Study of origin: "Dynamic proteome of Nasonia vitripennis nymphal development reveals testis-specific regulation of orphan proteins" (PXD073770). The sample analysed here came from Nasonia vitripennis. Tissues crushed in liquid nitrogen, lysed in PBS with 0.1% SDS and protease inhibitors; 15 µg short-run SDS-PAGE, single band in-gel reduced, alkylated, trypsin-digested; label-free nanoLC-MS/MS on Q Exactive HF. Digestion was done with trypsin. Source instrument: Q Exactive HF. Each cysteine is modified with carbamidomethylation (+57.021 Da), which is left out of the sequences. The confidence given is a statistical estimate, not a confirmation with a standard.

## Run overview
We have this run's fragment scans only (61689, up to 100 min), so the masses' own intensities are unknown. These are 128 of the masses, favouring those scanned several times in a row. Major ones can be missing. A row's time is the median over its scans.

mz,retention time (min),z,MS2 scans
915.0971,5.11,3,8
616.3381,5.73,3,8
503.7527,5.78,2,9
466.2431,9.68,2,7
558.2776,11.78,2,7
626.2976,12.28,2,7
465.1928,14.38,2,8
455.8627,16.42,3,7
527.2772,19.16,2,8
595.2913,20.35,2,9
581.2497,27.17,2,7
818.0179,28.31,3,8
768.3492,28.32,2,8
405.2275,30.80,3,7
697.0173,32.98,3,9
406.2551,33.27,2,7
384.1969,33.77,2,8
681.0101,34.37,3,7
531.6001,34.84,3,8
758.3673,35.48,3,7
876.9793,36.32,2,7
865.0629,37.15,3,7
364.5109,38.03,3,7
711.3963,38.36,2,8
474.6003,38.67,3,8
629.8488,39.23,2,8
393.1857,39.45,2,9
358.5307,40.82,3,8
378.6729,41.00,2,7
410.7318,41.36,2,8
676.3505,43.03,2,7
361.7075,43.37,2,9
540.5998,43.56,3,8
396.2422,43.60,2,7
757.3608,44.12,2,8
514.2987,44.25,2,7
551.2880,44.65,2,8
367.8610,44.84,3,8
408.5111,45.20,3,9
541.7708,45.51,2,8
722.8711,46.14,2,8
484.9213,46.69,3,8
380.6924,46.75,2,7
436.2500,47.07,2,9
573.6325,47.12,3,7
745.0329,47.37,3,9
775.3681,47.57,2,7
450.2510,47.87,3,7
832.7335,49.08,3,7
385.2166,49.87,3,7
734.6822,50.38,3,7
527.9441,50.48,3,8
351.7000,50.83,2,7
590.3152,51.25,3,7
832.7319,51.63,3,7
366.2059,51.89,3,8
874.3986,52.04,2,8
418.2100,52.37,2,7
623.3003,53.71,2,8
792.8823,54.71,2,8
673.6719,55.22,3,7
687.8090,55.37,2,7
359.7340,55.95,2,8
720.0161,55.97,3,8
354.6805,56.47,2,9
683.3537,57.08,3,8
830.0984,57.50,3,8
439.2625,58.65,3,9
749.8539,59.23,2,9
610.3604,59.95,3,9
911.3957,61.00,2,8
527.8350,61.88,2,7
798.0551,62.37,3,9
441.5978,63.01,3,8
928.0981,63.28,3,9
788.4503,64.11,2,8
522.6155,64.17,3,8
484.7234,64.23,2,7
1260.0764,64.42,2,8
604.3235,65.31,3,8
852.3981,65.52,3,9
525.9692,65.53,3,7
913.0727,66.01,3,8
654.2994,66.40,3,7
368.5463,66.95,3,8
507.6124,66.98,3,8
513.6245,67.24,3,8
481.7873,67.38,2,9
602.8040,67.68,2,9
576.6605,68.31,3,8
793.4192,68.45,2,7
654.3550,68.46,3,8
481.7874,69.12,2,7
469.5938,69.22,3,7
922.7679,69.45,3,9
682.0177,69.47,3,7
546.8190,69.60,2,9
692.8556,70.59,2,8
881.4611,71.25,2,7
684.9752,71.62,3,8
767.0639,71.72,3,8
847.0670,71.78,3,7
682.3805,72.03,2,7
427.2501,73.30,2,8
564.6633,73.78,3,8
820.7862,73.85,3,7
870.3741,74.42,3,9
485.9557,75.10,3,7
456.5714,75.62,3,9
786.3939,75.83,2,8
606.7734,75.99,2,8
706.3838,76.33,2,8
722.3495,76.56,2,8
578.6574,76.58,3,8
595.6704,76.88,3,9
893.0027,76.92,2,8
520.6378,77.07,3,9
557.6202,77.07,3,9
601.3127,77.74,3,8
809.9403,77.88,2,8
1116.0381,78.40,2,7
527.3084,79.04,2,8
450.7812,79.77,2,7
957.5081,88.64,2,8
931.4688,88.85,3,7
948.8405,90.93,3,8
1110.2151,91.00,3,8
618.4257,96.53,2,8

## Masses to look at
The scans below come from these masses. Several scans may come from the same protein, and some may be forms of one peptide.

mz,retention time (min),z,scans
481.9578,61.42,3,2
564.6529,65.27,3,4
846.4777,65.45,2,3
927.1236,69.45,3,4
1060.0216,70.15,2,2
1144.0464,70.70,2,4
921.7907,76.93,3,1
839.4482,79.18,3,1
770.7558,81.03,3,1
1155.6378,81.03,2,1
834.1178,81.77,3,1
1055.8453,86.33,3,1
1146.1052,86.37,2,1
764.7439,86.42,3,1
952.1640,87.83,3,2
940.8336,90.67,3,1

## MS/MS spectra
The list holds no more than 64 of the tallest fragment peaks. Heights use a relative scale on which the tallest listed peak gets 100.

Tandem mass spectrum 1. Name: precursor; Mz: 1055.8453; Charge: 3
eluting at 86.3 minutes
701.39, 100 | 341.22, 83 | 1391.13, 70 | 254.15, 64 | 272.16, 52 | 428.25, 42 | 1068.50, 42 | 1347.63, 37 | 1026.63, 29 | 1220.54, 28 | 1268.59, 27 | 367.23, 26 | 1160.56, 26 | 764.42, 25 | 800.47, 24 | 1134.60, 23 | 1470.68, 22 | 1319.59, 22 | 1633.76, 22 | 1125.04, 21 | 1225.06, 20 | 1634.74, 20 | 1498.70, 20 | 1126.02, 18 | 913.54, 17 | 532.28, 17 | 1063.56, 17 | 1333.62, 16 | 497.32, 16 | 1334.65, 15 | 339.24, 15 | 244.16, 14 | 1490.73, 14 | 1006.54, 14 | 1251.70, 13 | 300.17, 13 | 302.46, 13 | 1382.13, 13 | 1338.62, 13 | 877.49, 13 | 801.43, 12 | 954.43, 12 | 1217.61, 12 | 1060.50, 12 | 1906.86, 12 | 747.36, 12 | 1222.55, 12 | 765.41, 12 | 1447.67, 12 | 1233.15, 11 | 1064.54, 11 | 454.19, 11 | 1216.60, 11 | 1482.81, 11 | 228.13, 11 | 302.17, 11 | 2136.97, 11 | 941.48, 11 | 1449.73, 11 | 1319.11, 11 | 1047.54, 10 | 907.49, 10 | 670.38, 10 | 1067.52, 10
Peaks accounted for: 244.16 (y2 +PK) | 341.22 (y3 +P) | 428.25 (y4 +S) | 670.38 (y6 +LE) | 801.43 (y7 +M) | 1060.50 (y9 +CV) | 1220.54 (y10 +C) | 1333.62 (y11 +I) | 1470.68 (y12 +H) | 1633.76 (y13 +Y) | 1906.86 (y15 +CI) | 1068.50 (y17^2 +TQ) | 1125.04 (y18^2 +I) | 1160.56 (y19^2 +A) | 1225.06 (y20^2 +E) | 1268.59 (y21^2 +S) | 1319.11 (y22^2 +T) | 1347.63 (y23^2 +G) | 1391.13 (y24^2 +S) | 1447.67 (y25^2 +I) | 272.16 (b3 +AVT) | 1338.62 (y23-H2O^2) | 1382.13 (y24-H2O^2) | 254.15 (b3-H2O) | 367.23 (b4-H2O) | 302.17 (internal TIS)
Suggested sequence: AVTISGTSEAITQCIYHICCVMLESPPK (confidence 99%)

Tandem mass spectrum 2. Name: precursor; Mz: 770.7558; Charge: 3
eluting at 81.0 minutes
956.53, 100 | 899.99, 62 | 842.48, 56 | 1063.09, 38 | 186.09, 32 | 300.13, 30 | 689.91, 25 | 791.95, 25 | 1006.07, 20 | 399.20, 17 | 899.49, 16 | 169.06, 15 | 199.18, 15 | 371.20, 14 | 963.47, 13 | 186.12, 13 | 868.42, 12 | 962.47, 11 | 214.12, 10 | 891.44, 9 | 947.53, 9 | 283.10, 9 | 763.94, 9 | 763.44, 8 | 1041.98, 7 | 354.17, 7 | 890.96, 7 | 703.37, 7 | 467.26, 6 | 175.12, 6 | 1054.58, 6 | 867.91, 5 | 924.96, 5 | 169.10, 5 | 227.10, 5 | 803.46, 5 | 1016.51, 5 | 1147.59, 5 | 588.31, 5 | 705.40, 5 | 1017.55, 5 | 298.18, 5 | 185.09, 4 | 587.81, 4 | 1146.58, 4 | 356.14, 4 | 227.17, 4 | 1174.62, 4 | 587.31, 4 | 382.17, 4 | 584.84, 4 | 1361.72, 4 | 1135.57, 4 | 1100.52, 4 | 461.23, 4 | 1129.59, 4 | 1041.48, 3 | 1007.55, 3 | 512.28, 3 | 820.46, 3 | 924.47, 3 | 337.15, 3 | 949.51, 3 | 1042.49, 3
Peaks accounted for: 175.12 (y1 +R) | 703.37 (y7) | 899.49 (y9 +PV) | 584.84 (y11^2 +RI) | 689.91 (y13^2 +PI) | 763.44 (y14^2 +F) | 791.95 (y15^2 +G) | 842.48 (y16^2 +T) | 899.99 (y17^2 +D) | 956.53 (y18^2 +L) | 1006.07 (y19^2 +V) | 1063.09 (y20^2 +N) | 186.09 (b2 +GQ) | 300.13 (b3 +N) | 399.20 (b4 +V) | 512.28 (b5 +L) | 947.53 (y18-H2O^2) | 1054.58 (y20-NH3^2) | 169.06 (b2-NH3) | 283.10 (b3-NH3) | 382.17 (b4-NH3) | 371.20 (a4) | 186.12 (internal NV-CO) | 214.12 (internal NV) | 763.94 (y14^2 isotope)
Suggested sequence: GQNVLDTGFPIRIPVGAETLGR (confidence 99%)

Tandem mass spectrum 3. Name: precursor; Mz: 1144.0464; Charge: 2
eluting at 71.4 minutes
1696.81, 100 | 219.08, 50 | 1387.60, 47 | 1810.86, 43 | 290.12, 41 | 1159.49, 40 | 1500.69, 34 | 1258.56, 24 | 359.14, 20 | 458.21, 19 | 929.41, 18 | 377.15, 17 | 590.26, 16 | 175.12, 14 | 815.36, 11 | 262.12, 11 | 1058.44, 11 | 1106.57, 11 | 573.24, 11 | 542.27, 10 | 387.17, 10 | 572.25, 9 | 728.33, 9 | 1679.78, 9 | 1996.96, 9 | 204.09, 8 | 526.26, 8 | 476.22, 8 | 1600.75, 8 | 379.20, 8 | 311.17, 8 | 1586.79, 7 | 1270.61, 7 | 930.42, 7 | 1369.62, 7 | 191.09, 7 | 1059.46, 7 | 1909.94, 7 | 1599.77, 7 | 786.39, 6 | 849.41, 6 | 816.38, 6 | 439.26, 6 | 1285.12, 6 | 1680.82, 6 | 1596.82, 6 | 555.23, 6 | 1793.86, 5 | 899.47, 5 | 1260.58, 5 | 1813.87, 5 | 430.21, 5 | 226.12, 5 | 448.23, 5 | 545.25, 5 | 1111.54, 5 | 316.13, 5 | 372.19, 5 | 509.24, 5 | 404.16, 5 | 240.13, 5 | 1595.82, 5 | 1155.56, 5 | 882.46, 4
Peaks accounted for: no ion series assigned
Suggested sequence: none found
Part of the spectrum fits: M(+15.99)AASVNPVIEVTENSGEYTMK, 2+, precursor 1143.54. Ions: 219.08 (b2) | 290.12 (b3) | 377.15 (b4) | 379.20 (y3) | 476.22 (b5) | 542.27 (y4) | 590.26 (b6) | 728.33 (y6) | 815.36 (y7) | 899.47 (b9) | 929.41 (y8) | 1058.44 (y9) | 1159.49 (y10) | 1258.56 (y11) | 1387.60 (y12) | 1500.69 (y13) | 1696.81 (y15) | 1810.86 (y16) | 1996.96 (y18)

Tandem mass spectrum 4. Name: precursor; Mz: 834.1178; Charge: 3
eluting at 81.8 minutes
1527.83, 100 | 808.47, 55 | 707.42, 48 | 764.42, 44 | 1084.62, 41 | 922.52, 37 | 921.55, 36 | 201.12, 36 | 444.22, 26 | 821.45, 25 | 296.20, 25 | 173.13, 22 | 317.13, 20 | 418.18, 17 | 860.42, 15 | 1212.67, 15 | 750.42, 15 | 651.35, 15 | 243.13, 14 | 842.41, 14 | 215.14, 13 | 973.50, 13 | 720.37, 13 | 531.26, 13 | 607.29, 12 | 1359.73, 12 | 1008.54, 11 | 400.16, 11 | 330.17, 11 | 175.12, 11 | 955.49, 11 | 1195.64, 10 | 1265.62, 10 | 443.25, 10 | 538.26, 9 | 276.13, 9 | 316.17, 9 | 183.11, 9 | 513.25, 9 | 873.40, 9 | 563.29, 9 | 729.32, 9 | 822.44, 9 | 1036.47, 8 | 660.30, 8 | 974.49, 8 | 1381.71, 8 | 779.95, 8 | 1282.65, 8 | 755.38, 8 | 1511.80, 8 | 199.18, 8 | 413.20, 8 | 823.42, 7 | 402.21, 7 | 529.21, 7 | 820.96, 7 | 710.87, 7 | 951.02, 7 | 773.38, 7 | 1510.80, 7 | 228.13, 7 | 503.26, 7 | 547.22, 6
Peaks accounted for: 707.42 (y6) | 808.47 (y7 +T) | 921.55 (y8 +I) | 1084.62 (y9 +Y) | 1212.67 (y10 +Q) | 1359.73 (y11 +F) | 1527.83 (y13 +PA) | 764.42 (y13^2) | 820.96 (y14^2 +I) | 201.12 (b2 +IS) | 443.25 (b4 +LE) | 860.42 (b9) | 973.50 (b10 +I) | 1195.64 (y10-NH3) | 1510.80 (y13-NH3) | 183.11 (b2-H2O) | 296.20 (b3-H2O) | 842.41 (b9-H2O) | 955.49 (b10-H2O) | 173.13 (a2) | 215.14 (internal IT) | 243.13 (internal LE) | 276.13 (internal FQ) | 316.17 (internal MAI) | 317.13 (internal GGMA) | 330.17 (internal SLE) | 444.22 (internal PAFQ) | 607.29 (internal PAFQY) | 720.37 (internal PAFQYI) | 1511.80 (y13-NH3 isotope)
Suggested sequence: ISLETGGMAIPAFQYITPNHIVK (confidence 90%)

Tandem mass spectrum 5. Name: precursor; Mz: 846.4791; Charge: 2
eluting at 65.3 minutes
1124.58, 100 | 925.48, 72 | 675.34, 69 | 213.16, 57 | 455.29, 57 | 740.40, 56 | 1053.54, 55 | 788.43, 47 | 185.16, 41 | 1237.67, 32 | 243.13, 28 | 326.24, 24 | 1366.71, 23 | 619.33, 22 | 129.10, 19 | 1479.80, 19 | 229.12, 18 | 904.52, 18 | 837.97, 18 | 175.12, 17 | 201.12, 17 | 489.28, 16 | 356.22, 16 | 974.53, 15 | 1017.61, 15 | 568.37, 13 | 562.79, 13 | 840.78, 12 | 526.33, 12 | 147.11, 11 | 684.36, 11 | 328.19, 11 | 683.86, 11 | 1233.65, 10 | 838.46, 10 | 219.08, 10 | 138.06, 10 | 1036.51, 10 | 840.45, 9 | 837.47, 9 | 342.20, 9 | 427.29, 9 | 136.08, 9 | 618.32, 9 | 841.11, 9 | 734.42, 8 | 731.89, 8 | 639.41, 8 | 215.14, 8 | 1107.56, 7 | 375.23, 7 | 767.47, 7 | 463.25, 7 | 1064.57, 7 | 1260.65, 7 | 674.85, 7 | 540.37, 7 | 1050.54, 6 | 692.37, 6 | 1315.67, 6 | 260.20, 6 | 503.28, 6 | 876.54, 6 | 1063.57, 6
Peaks accounted for: 175.12 (y1 +R) | 375.23 (y3 +TV) | 489.28 (y4 +N) | 618.32 (y5 +E) | 675.34 (y6 +G) | 788.43 (y7 +L) | 925.48 (y8 +H) | 463.25 (y8^2) | 1053.54 (y9 +Q) | 1124.58 (y10 +A) | 562.79 (y10^2) | 1237.67 (y11 +I) | 619.33 (y11^2) | 1366.71 (y12 +E) | 683.86 (y12^2) | 1479.80 (y13 +L) | 740.40 (y13^2) | 213.16 (b2 +LV) | 326.24 (b3 +L) | 455.29 (b4 +E) | 568.37 (b5 +I) | 639.41 (b6 +A) | 767.47 (b7 +Q) | 904.52 (b8 +H) | 1017.61 (b9 +L) | 1036.51 (y9-NH3) | 1107.56 (y10-NH3) | 674.85 (y12-H2O^2) | 731.89 (y13-NH3^2) | 185.16 (a2) | 427.29 (a4) | 540.37 (a5) | 837.47 (precursor-H2O^2) | 837.97 (precursor-NH3^2) | 201.12 (internal TV) | 215.14 (internal LE-CO) | 243.13 (internal LE) | 342.20 (internal VLE) | 356.22 (internal LEI) | 684.36 (y12^2 isotope)
Suggested sequence: LVLEIAQHLGENTVR (confidence 99%)

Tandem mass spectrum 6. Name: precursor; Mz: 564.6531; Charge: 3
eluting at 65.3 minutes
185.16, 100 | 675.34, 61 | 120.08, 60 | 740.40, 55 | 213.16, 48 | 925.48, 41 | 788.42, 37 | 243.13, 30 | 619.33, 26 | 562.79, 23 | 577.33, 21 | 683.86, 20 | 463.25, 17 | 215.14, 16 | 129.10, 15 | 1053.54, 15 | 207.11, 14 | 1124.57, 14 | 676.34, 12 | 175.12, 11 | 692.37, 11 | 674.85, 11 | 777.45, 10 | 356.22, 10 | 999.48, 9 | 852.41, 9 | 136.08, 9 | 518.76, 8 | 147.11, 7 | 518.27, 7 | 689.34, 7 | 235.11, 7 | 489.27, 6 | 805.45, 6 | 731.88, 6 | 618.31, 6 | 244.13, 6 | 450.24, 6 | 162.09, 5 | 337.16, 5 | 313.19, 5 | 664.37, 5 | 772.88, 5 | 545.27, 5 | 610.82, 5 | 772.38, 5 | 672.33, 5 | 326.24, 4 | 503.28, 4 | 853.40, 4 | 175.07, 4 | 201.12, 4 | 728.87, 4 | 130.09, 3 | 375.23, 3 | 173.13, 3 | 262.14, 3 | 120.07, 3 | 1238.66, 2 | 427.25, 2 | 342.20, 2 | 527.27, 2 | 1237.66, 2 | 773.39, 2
The same neutral mass as scan 5, at another charge and at about the same time. Shared peaks include scan 5's y8^2, y9, y10, y10^2, y11, y11^2, y12^2 and y13^2.
Peaks accounted for: 175.12 (y1 +R) | 375.23 (y3 +TV) | 489.27 (y4 +N) | 618.31 (y5 +E) | 675.34 (y6 +G) | 788.42 (y7 +L) | 925.48 (y8 +H) | 463.25 (y8^2) | 1053.54 (y9 +Q) | 527.27 (y9^2) | 1124.57 (y10 +A) | 562.79 (y10^2) | 1237.66 (y11 +I) | 619.33 (y11^2) | 683.86 (y12^2 +E) | 740.40 (y13^2 +L) | 213.16 (b2 +LV) | 326.24 (b3 +L) | 518.27 (y9-H2O^2) | 518.76 (y9-NH3^2) | 610.82 (y11-NH3^2) | 674.85 (y12-H2O^2) | 731.88 (y13-NH3^2) | 185.16 (a2) | 173.13 (internal TV-CO) | 201.12 (internal TV) | 215.14 (internal LE-CO) | 243.13 (internal LE) | 313.19 (internal IAQ) | 337.16 (internal AQH) | 342.20 (internal VLE) | 356.22 (internal LEI) | 427.25 (internal LEIA) | 450.24 (internal IAQH) | 1238.66 (y11 isotope)
Suggested sequence: LVLEIAQHLGENTVR (confidence 99%)

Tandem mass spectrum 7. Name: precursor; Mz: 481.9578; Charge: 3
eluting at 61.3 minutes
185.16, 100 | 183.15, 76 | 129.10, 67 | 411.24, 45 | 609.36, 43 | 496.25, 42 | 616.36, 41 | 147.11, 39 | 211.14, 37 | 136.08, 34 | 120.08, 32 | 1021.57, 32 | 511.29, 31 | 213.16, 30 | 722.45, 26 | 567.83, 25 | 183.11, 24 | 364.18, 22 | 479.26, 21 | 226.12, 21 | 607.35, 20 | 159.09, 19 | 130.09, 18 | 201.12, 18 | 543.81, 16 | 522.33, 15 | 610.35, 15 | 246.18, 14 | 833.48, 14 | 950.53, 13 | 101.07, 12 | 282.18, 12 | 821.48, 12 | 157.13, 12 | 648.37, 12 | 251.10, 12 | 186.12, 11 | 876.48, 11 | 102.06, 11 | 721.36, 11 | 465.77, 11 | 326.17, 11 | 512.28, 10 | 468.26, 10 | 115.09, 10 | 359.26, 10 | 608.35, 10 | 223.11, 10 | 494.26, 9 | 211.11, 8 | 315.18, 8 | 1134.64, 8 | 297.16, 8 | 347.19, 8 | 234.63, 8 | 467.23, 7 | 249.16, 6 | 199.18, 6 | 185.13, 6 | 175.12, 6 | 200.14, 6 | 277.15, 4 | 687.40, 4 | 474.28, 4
Peaks accounted for: 147.11 (y1 +K) | 479.26 (y4 +GFQ) | 607.35 (y5 +K) | 821.48 (y7 +TI) | 950.53 (y8 +E) | 1021.57 (y9 +A) | 511.29 (y9^2) | 1134.64 (y10 +L) | 567.83 (y10^2) | 616.36 (y11^2 +P) | 411.24 (y11^3) | 213.16 (b2 +LV) | 129.10 (y1-H2O) | 130.09 (y1-NH3) | 185.16 (a2) | 282.18 (internal PLA) | 101.07 (Q immonium) | 102.06 (E immonium) | 120.08 (F immonium)
Suggested sequence: LVPLAETIKGFQK (confidence 99%)
Probable co-eluting peptide: GKFYPQLSYLVK, 3+, precursor 481.61. Ions: 186.12 (b2) | 246.18 (y2) | 359.26 (y3) | 496.25 (b4) | 522.33 (y4) | 609.36 (y5)

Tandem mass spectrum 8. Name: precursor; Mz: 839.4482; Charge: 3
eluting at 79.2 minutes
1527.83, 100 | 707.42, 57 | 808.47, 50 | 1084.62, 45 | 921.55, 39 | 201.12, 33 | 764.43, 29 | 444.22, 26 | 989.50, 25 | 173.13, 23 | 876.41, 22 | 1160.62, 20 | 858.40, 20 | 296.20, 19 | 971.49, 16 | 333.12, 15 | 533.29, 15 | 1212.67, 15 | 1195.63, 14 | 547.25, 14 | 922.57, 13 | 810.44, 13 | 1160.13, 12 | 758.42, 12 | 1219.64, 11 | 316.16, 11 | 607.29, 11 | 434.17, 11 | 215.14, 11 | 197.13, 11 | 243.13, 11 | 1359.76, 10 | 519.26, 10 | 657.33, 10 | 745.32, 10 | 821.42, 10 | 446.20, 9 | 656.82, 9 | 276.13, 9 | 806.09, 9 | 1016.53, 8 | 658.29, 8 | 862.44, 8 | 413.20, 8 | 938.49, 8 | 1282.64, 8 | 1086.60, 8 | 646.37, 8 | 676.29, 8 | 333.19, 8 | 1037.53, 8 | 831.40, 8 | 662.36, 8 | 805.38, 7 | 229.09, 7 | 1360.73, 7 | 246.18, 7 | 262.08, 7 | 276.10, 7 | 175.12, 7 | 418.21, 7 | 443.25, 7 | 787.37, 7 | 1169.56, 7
Compared with scan 4, this peptide measures about 15.99 Da heavier. Shared peaks include scan 4's y6, y7, y8, y9, y10, y11, y13 and y13^2. Moved by the same mass: scan 4's b9 to 876.41, b10 to 989.50.
Peaks accounted for: 246.18 (y2 +VK) | 707.42 (y6) | 808.47 (y7 +T) | 921.55 (y8 +I) | 1084.62 (y9 +Y) | 1212.67 (y10 +Q) | 1359.76 (y11 +F) | 1527.83 (y13 +PA) | 764.43 (y13^2) | 201.12 (b2 +IS) | 443.25 (b4 +LE) | 805.38 (b8) | 876.41 (b9 +A) | 989.50 (b10 +I) | 296.20 (b3-H2O) | 787.37 (b8-H2O) | 858.40 (b9-H2O) | 971.49 (b10-H2O) | 173.13 (a2) | 197.13 (internal IT-H2O) | 215.14 (internal IT) | 243.13 (internal LE) | 262.08 (internal GGM(+15.99)) | 276.10 (internal GM(+15.99)A) | 276.13 (internal FQ) | 316.16 (internal PAF) | 333.12 (internal GGM(+15.99)A) | 444.22 (internal PAFQ) | 607.29 (internal PAFQY)
Suggested sequence: ISLETGGM(+15.99)AIPAFQYITPNHIVK (confidence 99%)

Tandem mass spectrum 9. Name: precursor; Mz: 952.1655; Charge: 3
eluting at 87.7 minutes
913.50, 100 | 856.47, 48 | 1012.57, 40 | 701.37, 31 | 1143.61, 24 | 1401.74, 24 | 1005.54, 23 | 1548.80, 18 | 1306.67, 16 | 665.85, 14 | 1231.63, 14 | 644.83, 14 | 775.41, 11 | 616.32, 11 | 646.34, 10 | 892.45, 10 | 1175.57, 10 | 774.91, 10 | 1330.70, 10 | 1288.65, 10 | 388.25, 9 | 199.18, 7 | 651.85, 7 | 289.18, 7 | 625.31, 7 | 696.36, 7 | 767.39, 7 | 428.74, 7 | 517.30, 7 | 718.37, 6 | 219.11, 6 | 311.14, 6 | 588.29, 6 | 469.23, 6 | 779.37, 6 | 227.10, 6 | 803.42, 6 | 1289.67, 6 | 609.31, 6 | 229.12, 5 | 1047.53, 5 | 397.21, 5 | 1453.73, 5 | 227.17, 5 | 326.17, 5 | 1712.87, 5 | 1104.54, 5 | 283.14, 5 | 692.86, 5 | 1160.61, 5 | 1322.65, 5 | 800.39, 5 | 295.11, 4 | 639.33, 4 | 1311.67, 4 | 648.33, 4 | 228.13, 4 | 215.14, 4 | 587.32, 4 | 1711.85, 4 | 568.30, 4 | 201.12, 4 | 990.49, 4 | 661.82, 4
Peaks accounted for: 289.18 (y3 +AAK) | 388.25 (y4 +V) | 517.30 (y5 +E) | 646.34 (y6 +E) | 856.47 (y8 +PI) | 428.74 (y8^2) | 913.50 (y9 +G) | 1012.57 (y10 +V) | 1143.61 (y11 +M) | 1306.67 (y12 +Y) | 1453.73 (y13 +F) | 227.17 (b2 +IL) | 892.45 (b8) | 1005.54 (b9 +L) | 1231.63 (b11 +PE) | 616.32 (b11^2) | 1330.70 (b12 +V) | 665.85 (b12^2) | 1401.74 (b13 +A) | 701.37 (b13^2) | 1548.80 (b14 +F) | 774.91 (b14^2) | 1711.85 (b15 +Y) | 201.12 (y2-NH3) | 1288.65 (y12-H2O) | 644.83 (y12-H2O^2) | 718.37 (y13-H2O^2) | 803.42 (y15-H2O^2) | 692.86 (b13-NH3^2) | 199.18 (a2) | 219.11 (internal AF) | 227.10 (internal PE) | 228.13 (internal LN) | 229.12 (internal LD) | 283.14 (internal FY-CO) | 295.11 (internal YM) | 311.14 (internal FY) | 326.17 (internal PEV) | 397.21 (internal PEVA) | 469.23 (internal PIEE) | 568.30 (internal PIEEV) | 639.33 (internal PIEEVA) | 775.41 (b14^2 isotope)
Suggested sequence: ILNGELDHLPEVAFYMVGPIEEVAAK (confidence 99%)

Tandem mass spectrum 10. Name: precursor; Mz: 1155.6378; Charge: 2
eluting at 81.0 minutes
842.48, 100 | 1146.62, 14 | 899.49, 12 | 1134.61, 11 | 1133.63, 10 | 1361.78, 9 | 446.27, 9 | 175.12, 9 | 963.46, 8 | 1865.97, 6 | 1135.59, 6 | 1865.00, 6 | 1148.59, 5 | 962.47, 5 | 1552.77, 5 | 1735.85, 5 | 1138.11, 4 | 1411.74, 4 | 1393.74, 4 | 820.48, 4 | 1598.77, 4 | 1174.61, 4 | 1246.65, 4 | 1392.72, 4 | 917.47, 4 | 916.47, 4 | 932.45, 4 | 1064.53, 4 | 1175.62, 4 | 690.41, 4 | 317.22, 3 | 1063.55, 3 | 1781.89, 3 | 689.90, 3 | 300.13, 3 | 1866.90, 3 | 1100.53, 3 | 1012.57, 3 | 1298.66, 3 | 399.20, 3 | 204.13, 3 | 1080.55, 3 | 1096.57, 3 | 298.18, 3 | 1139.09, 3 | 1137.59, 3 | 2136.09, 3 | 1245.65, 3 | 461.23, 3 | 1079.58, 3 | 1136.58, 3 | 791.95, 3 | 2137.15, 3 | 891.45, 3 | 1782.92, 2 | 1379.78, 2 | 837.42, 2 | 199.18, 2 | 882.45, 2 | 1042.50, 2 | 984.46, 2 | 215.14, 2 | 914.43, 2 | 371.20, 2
Same neutral mass as scan 2, at another charge and at about the same time. The peaks in common include that scan's b3, b4, y1, y9, y13^2, y15^2 and y16^2.
Peaks accounted for: 175.12 (y1 +R) | 446.27 (y4 +TLG) | 899.49 (y9) | 1012.57 (y10 +I) | 689.90 (y13^2 +PIR) | 791.95 (y15^2 +GF) | 842.48 (y16^2 +T) | 300.13 (b3 +GQN) | 399.20 (b4 +V) | 932.45 (b9) | 1865.00 (b18) | 1361.78 (y13-NH3) | 914.43 (b9-H2O) | 1393.74 (b13-H2O) | 371.20 (a4) | 1146.62 (precursor-H2O^2) | 215.14 (internal TL) | 690.41 (y13^2 isotope)
Suggested sequence: GQNVLDTGFPIRIPVGAETLGR (confidence 90%)

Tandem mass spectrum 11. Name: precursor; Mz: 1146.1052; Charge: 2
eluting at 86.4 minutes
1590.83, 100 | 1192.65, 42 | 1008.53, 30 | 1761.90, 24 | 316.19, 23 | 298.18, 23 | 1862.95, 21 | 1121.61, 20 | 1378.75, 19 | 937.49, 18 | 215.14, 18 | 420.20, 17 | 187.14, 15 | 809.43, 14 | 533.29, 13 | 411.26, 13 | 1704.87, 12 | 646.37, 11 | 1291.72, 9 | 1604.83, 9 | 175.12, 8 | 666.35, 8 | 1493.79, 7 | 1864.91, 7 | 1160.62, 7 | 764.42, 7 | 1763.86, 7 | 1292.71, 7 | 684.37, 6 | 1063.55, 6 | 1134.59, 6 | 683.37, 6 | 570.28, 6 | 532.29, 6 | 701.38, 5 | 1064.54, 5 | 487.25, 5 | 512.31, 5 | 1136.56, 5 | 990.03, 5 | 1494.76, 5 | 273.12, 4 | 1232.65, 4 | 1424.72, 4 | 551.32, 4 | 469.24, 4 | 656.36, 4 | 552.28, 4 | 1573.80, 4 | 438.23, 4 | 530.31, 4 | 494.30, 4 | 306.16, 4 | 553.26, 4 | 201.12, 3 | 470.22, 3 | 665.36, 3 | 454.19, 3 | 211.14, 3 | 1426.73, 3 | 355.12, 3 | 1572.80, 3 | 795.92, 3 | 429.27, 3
Peaks accounted for: 175.12 (y1 +R) | 306.16 (y2 +M) | 420.20 (y3 +N) | 533.29 (y4 +I) | 646.37 (y5 +L) | 809.43 (y6 +Y) | 937.49 (y7 +Q) | 1008.53 (y8 +A) | 1121.61 (y9 +L) | 1192.65 (y10 +A) | 1291.72 (y11 +V) | 1378.75 (y12 +S) | 1493.79 (y13 +D) | 1590.83 (y14 +P) | 795.92 (y14^2) | 1704.87 (y15 +N) | 1761.90 (y16 +G) | 1862.95 (y17 +T) | 215.14 (b2 +TI) | 316.19 (b3 +T) | 429.27 (b4 +I) | 530.31 (b5 +T) | 701.38 (b7 +GN) | 1573.80 (y14-NH3) | 298.18 (b3-H2O) | 411.26 (b4-H2O) | 512.31 (b5-H2O) | 683.37 (b7-H2O) | 187.14 (a2) | 273.12 (internal TGN) | 470.22 (internal PDSVA)
Suggested sequence: TITITGNPDSVALAQYLINMR (confidence 99%)

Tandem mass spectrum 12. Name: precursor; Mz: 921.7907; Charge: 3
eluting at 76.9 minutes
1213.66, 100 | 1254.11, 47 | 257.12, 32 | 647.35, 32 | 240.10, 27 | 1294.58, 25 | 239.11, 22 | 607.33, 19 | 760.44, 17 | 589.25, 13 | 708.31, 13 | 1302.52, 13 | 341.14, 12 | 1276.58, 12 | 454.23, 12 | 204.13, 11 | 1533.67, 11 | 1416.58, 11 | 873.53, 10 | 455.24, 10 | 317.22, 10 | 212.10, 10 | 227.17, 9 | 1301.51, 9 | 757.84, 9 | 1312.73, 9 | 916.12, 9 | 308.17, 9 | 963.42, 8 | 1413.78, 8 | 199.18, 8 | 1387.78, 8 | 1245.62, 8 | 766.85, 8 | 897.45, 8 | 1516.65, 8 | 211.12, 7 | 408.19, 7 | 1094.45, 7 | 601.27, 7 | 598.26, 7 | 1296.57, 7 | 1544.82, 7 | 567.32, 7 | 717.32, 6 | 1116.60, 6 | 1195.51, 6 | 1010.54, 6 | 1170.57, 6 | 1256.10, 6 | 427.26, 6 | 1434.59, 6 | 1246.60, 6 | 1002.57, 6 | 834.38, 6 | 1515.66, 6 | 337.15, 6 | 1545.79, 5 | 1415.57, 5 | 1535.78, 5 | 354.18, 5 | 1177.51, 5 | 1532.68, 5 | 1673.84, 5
Peaks accounted for: 204.13 (y2 +GK) | 317.22 (y3 +I) | 647.35 (y6 +GCI) | 760.44 (y7 +I) | 873.53 (y8 +L) | 1002.57 (y9 +E) | 1116.60 (y10 +N) | 1213.66 (y11 +P) | 607.33 (y11^2) | 1312.73 (y12 +V) | 1413.78 (y13 +T) | 1544.82 (y14 +M) | 1673.84 (y15 +E) | 1254.11 (y23^2) | 257.12 (b2 +QQ) | 354.18 (b3 +P) | 897.45 (y16-NH3^2) | 1245.62 (y23-NH3^2) | 239.11 (b2-H2O) | 240.10 (b2-NH3) | 337.15 (b3-NH3) | 408.19 (b4-NH3) | 834.38 (b8-H2O) | 601.27 (b11-H2O^2) | 1434.59 (b13-NH3) | 717.32 (b13-H2O^2) | 1532.68 (b14-H2O) | 1533.67 (b14-NH3) | 766.85 (b14-H2O^2) | 916.12 (precursor-NH3^3) | 199.18 (internal LI-CO) | 212.10 (internal PN) | 227.17 (internal LI) | 341.14 (internal PNE) | 454.23 (internal PNEL)
Suggested sequence: QQPAANNQTHEMTVPNELIGCIIGK (confidence 99%)

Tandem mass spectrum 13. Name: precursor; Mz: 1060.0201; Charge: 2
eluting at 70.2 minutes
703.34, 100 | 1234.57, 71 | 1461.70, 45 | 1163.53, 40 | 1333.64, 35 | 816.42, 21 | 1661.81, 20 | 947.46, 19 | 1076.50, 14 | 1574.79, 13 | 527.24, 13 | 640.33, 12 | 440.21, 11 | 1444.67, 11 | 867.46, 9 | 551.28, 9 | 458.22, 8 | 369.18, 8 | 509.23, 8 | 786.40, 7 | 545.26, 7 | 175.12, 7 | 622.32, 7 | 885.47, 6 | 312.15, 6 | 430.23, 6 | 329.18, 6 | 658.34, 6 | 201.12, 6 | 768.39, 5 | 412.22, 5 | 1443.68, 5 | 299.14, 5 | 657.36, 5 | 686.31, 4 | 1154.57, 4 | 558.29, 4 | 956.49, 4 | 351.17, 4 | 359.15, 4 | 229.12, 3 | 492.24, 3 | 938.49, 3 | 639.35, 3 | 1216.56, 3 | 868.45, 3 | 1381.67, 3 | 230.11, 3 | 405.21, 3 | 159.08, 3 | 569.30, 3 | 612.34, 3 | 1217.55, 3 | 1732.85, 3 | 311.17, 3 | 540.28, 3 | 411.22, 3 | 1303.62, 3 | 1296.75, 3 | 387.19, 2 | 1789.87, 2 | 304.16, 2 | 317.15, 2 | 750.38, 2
Peaks accounted for: 175.12 (y1 +R) | 304.16 (y2 +E) | 405.21 (y3 +T) | 492.24 (y4 +S) | 703.34 (y6 +PN) | 816.42 (y7 +L) | 947.46 (y8 +M) | 1076.50 (y9 +E) | 1163.53 (y10 +S) | 1234.57 (y11 +A) | 1333.64 (y12 +V) | 1461.70 (y13 +Q) | 1574.79 (y14 +I) | 1661.81 (y15 +S) | 1732.85 (y16 +A) | 1789.87 (y17 +G) | 229.12 (b2 +EV) | 387.19 (b4 +TG) | 458.22 (b5 +A) | 545.26 (b6 +S) | 658.34 (b7 +I) | 786.40 (b8 +Q) | 885.47 (b9 +V) | 956.49 (b10 +A) | 1303.62 (b13 +SEM) | 686.31 (y6-NH3) | 1216.56 (y11-H2O) | 1217.55 (y11-NH3) | 1443.68 (y13-H2O) | 1444.67 (y13-NH3) | 312.15 (b3-H2O) | 369.18 (b4-H2O) | 440.21 (b5-H2O) | 527.24 (b6-H2O) | 640.33 (b7-H2O) | 768.39 (b8-H2O) | 867.46 (b9-H2O) | 938.49 (b10-H2O) | 1154.57 (b12-H2O) | 201.12 (a2) | 430.23 (a5) | 159.08 (internal TG) | 230.11 (internal TGA) | 299.14 (internal PNS) | 311.17 (internal SIQ-H2O) | 317.15 (internal TGAS) | 329.18 (internal SIQ) | 412.22 (internal LPNS)
Suggested sequence: EVTGASIQVASEMLPNSTER (confidence 99%)

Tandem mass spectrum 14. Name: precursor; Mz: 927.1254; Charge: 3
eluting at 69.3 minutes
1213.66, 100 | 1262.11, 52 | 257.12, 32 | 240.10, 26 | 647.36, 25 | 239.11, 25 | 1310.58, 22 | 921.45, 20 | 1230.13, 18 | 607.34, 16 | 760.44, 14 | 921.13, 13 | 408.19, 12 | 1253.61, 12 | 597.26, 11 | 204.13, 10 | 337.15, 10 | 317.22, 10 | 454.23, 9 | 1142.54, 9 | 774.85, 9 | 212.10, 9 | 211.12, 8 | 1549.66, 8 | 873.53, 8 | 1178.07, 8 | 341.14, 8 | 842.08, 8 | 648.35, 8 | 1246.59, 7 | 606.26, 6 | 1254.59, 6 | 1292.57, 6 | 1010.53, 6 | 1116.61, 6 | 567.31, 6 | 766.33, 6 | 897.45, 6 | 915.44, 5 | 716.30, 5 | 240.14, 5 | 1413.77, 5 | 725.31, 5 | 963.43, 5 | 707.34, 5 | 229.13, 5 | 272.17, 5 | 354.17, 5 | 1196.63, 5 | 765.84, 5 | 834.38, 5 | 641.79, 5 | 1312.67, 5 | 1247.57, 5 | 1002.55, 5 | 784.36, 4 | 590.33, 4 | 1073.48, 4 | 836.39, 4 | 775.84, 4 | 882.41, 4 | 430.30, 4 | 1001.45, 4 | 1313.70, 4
Against scan 12, this peptide measures about 16.00 Da heavier. The peaks in common include scan 12's y3, y6, y7, y8, y10, y11, y11^2 and y13. Moved by the same mass, divided by the ion's charge: scan 12's y23^2 to 1262.11.
Peaks accounted for: 204.13 (y2 +GK) | 317.22 (y3 +I) | 430.30 (y4 +I) | 590.33 (y5 +C) | 647.36 (y6 +G) | 760.44 (y7 +I) | 873.53 (y8 +L) | 1002.55 (y9 +E) | 1116.61 (y10 +N) | 1213.66 (y11 +P) | 607.34 (y11^2) | 1413.77 (y13 +TV) | 1142.54 (y20^2) | 1178.07 (y21^2 +A) | 1262.11 (y23^2 +PA) | 257.12 (b2 +QQ) | 354.17 (b3 +P) | 1196.63 (y11-NH3) | 648.35 (y12-NH3^2) | 1230.13 (y23-CH4SO^2) | 1253.61 (y23-NH3^2) | 239.11 (b2-H2O) | 240.10 (b2-NH3) | 337.15 (b3-NH3) | 408.19 (b4-NH3) | 834.38 (b8-H2O) | 1073.48 (b10-NH3) | 725.31 (b13-H2O^2) | 1549.66 (b14-NH3) | 774.85 (b14-H2O^2) | 1001.45 (b18-H2O^2) | 229.13 (a2) | 921.13 (precursor-H2O^3) | 921.45 (precursor-NH3^3) | 212.10 (internal PN) | 341.14 (internal PNE) | 454.23 (internal PNEL) | 567.31 (internal PNELI)
Suggested sequence: QQPAANNQTHEM(+15.99)TVPNELIGCIIGK (confidence 99%)

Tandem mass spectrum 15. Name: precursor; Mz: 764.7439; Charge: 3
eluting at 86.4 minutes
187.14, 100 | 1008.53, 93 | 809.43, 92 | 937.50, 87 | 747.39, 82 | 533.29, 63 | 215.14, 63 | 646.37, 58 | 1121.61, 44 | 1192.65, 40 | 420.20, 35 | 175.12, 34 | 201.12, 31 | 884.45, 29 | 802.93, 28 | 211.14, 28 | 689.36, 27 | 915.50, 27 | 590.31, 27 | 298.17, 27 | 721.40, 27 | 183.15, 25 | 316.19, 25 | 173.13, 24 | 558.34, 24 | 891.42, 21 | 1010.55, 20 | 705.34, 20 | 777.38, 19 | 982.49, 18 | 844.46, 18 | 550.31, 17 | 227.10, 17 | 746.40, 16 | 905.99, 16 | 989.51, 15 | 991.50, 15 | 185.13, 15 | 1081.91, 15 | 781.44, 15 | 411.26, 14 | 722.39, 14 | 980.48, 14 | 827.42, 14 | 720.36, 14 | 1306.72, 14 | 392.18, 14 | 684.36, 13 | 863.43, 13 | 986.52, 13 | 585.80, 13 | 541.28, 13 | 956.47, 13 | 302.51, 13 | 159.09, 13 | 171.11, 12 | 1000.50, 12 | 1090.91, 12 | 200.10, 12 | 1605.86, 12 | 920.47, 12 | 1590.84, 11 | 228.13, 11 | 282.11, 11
Peaks accounted for: 175.12 (y1 +R) | 420.20 (y3 +NM) | 533.29 (y4 +I) | 646.37 (y5 +L) | 809.43 (y6 +Y) | 937.50 (y7 +Q) | 1008.53 (y8 +A) | 1121.61 (y9 +L) | 1192.65 (y10 +A) | 747.39 (y13^2 +DSV) | 1590.84 (y14 +P) | 215.14 (b2 +TI) | 316.19 (b3 +T) | 1000.50 (b10) | 920.47 (y7-NH3) | 991.50 (y8-NH3) | 298.17 (b3-H2O) | 411.26 (b4-H2O) | 684.36 (b7-NH3) | 982.49 (b10-H2O) | 187.14 (a2) | 171.11 (internal VA) | 185.13 (internal AL) | 200.10 (internal AQ) | 228.13 (internal IN)
Suggested sequence: TITITGNPDSVALAQYLINMR as its M+1 isotope (confidence 99%)

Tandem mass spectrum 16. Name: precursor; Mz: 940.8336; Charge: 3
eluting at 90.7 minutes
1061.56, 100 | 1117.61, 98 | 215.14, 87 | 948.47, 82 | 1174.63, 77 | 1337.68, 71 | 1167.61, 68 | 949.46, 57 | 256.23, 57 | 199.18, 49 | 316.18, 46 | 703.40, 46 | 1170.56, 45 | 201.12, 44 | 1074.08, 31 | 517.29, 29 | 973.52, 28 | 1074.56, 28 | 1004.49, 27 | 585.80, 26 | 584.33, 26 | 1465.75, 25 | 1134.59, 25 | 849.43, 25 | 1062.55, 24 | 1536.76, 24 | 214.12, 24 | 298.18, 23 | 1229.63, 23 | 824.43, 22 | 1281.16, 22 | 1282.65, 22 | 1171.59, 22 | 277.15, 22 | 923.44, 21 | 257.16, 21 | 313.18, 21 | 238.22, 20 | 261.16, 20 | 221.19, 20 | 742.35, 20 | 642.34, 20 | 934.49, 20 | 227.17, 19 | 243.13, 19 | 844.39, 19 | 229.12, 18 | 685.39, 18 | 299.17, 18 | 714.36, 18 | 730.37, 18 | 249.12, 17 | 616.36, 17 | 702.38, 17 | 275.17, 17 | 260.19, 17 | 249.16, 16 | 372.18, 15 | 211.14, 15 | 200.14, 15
Peaks accounted for: 275.17 (y2 +QK) | 517.29 (y4 +EL) | 616.36 (y5 +V) | 703.40 (y6 +S) | 948.47 (y8 +NM) | 1061.56 (y9 +I) | 1174.63 (y10 +L) | 1465.75 (y12 +QY) | 215.14 (b2 +TI) | 316.18 (b3 +T) | 257.16 (y2-H2O) | 685.39 (y6-H2O) | 298.18 (b3-H2O) | 1337.68 (b14-NH3) | 934.49 (precursor-H2O^3) | 313.18 (internal LAQ)
Suggested sequence: TITITGNPDSVALAQYLINMSVELQK as its M+1 isotope (confidence 90%)

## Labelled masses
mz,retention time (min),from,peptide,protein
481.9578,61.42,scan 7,LVPLAETIKGFQK,ATP synthase subunit beta (A0A7M6UFJ1)
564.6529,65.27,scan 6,LVLEIAQHLGENTVR,ATP synthase subunit beta (A0A7M6UFJ1)
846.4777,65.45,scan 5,LVLEIAQHLGENTVR,ATP synthase subunit beta (A0A7M6UFJ1)
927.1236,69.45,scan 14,QQPAANNQTHEM(+15.99)TVPNELIGCIIGK,K Homology domain-containing protein (A0A7M7TBX2)
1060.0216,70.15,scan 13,EVTGASIQVASEMLPNSTER,K Homology domain-containing protein (A0A7M7TBX2)
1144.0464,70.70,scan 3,unknown,-
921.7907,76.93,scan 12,QQPAANNQTHEMTVPNELIGCIIGK,K Homology domain-containing protein (A0A7M7TBX2)
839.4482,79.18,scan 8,ISLETGGM(+15.99)AIPAFQYITPNHIVK,K Homology domain-containing protein (A0A7M7TBX2)
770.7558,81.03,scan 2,GQNVLDTGFPIRIPVGAETLGR,ATP synthase subunit beta (A0A7M6UFJ1)
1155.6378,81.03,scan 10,GQNVLDTGFPIRIPVGAETLGR,ATP synthase subunit beta (A0A7M6UFJ1)
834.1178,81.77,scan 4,ISLETGGMAIPAFQYITPNHIVK,K Homology domain-containing protein (A0A7M7TBX2)
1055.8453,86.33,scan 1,AVTISGTSEAITQCIYHICCVMLESPPK,K Homology domain-containing protein (A0A7M7TBX2)
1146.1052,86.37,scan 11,TITITGNPDSVALAQYLINMR,K Homology domain-containing protein (A0A7M7TBX2)
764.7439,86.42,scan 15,TITITGNPDSVALAQYLINMR as its M+1 isotope,K Homology domain-containing protein (A0A7M7TBX2)
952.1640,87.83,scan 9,ILNGELDHLPEVAFYMVGPIEEVAAK,ATP synthase subunit beta (A0A7M6UFJ1)
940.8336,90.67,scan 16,TITITGNPDSVALAQYLINMSVELQK as its M+1 isotope,a variant or close relative of K Homology domain-containing protein (A0A7M7TBX2)

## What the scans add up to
- Scans 1, 4, 8, 11, 12, 13, 14, 15 and 16: 6 peptides of K Homology domain-containing protein (A0A7M7TBX2) or of its close relatives.
- Scans 2, 5, 6, 7, 9 and 10: 4 peptides of ATP synthase subunit beta (A0A7M6UFJ1). These scans cover residues 86-100, 113-134 and 472-510 of its 517 residues.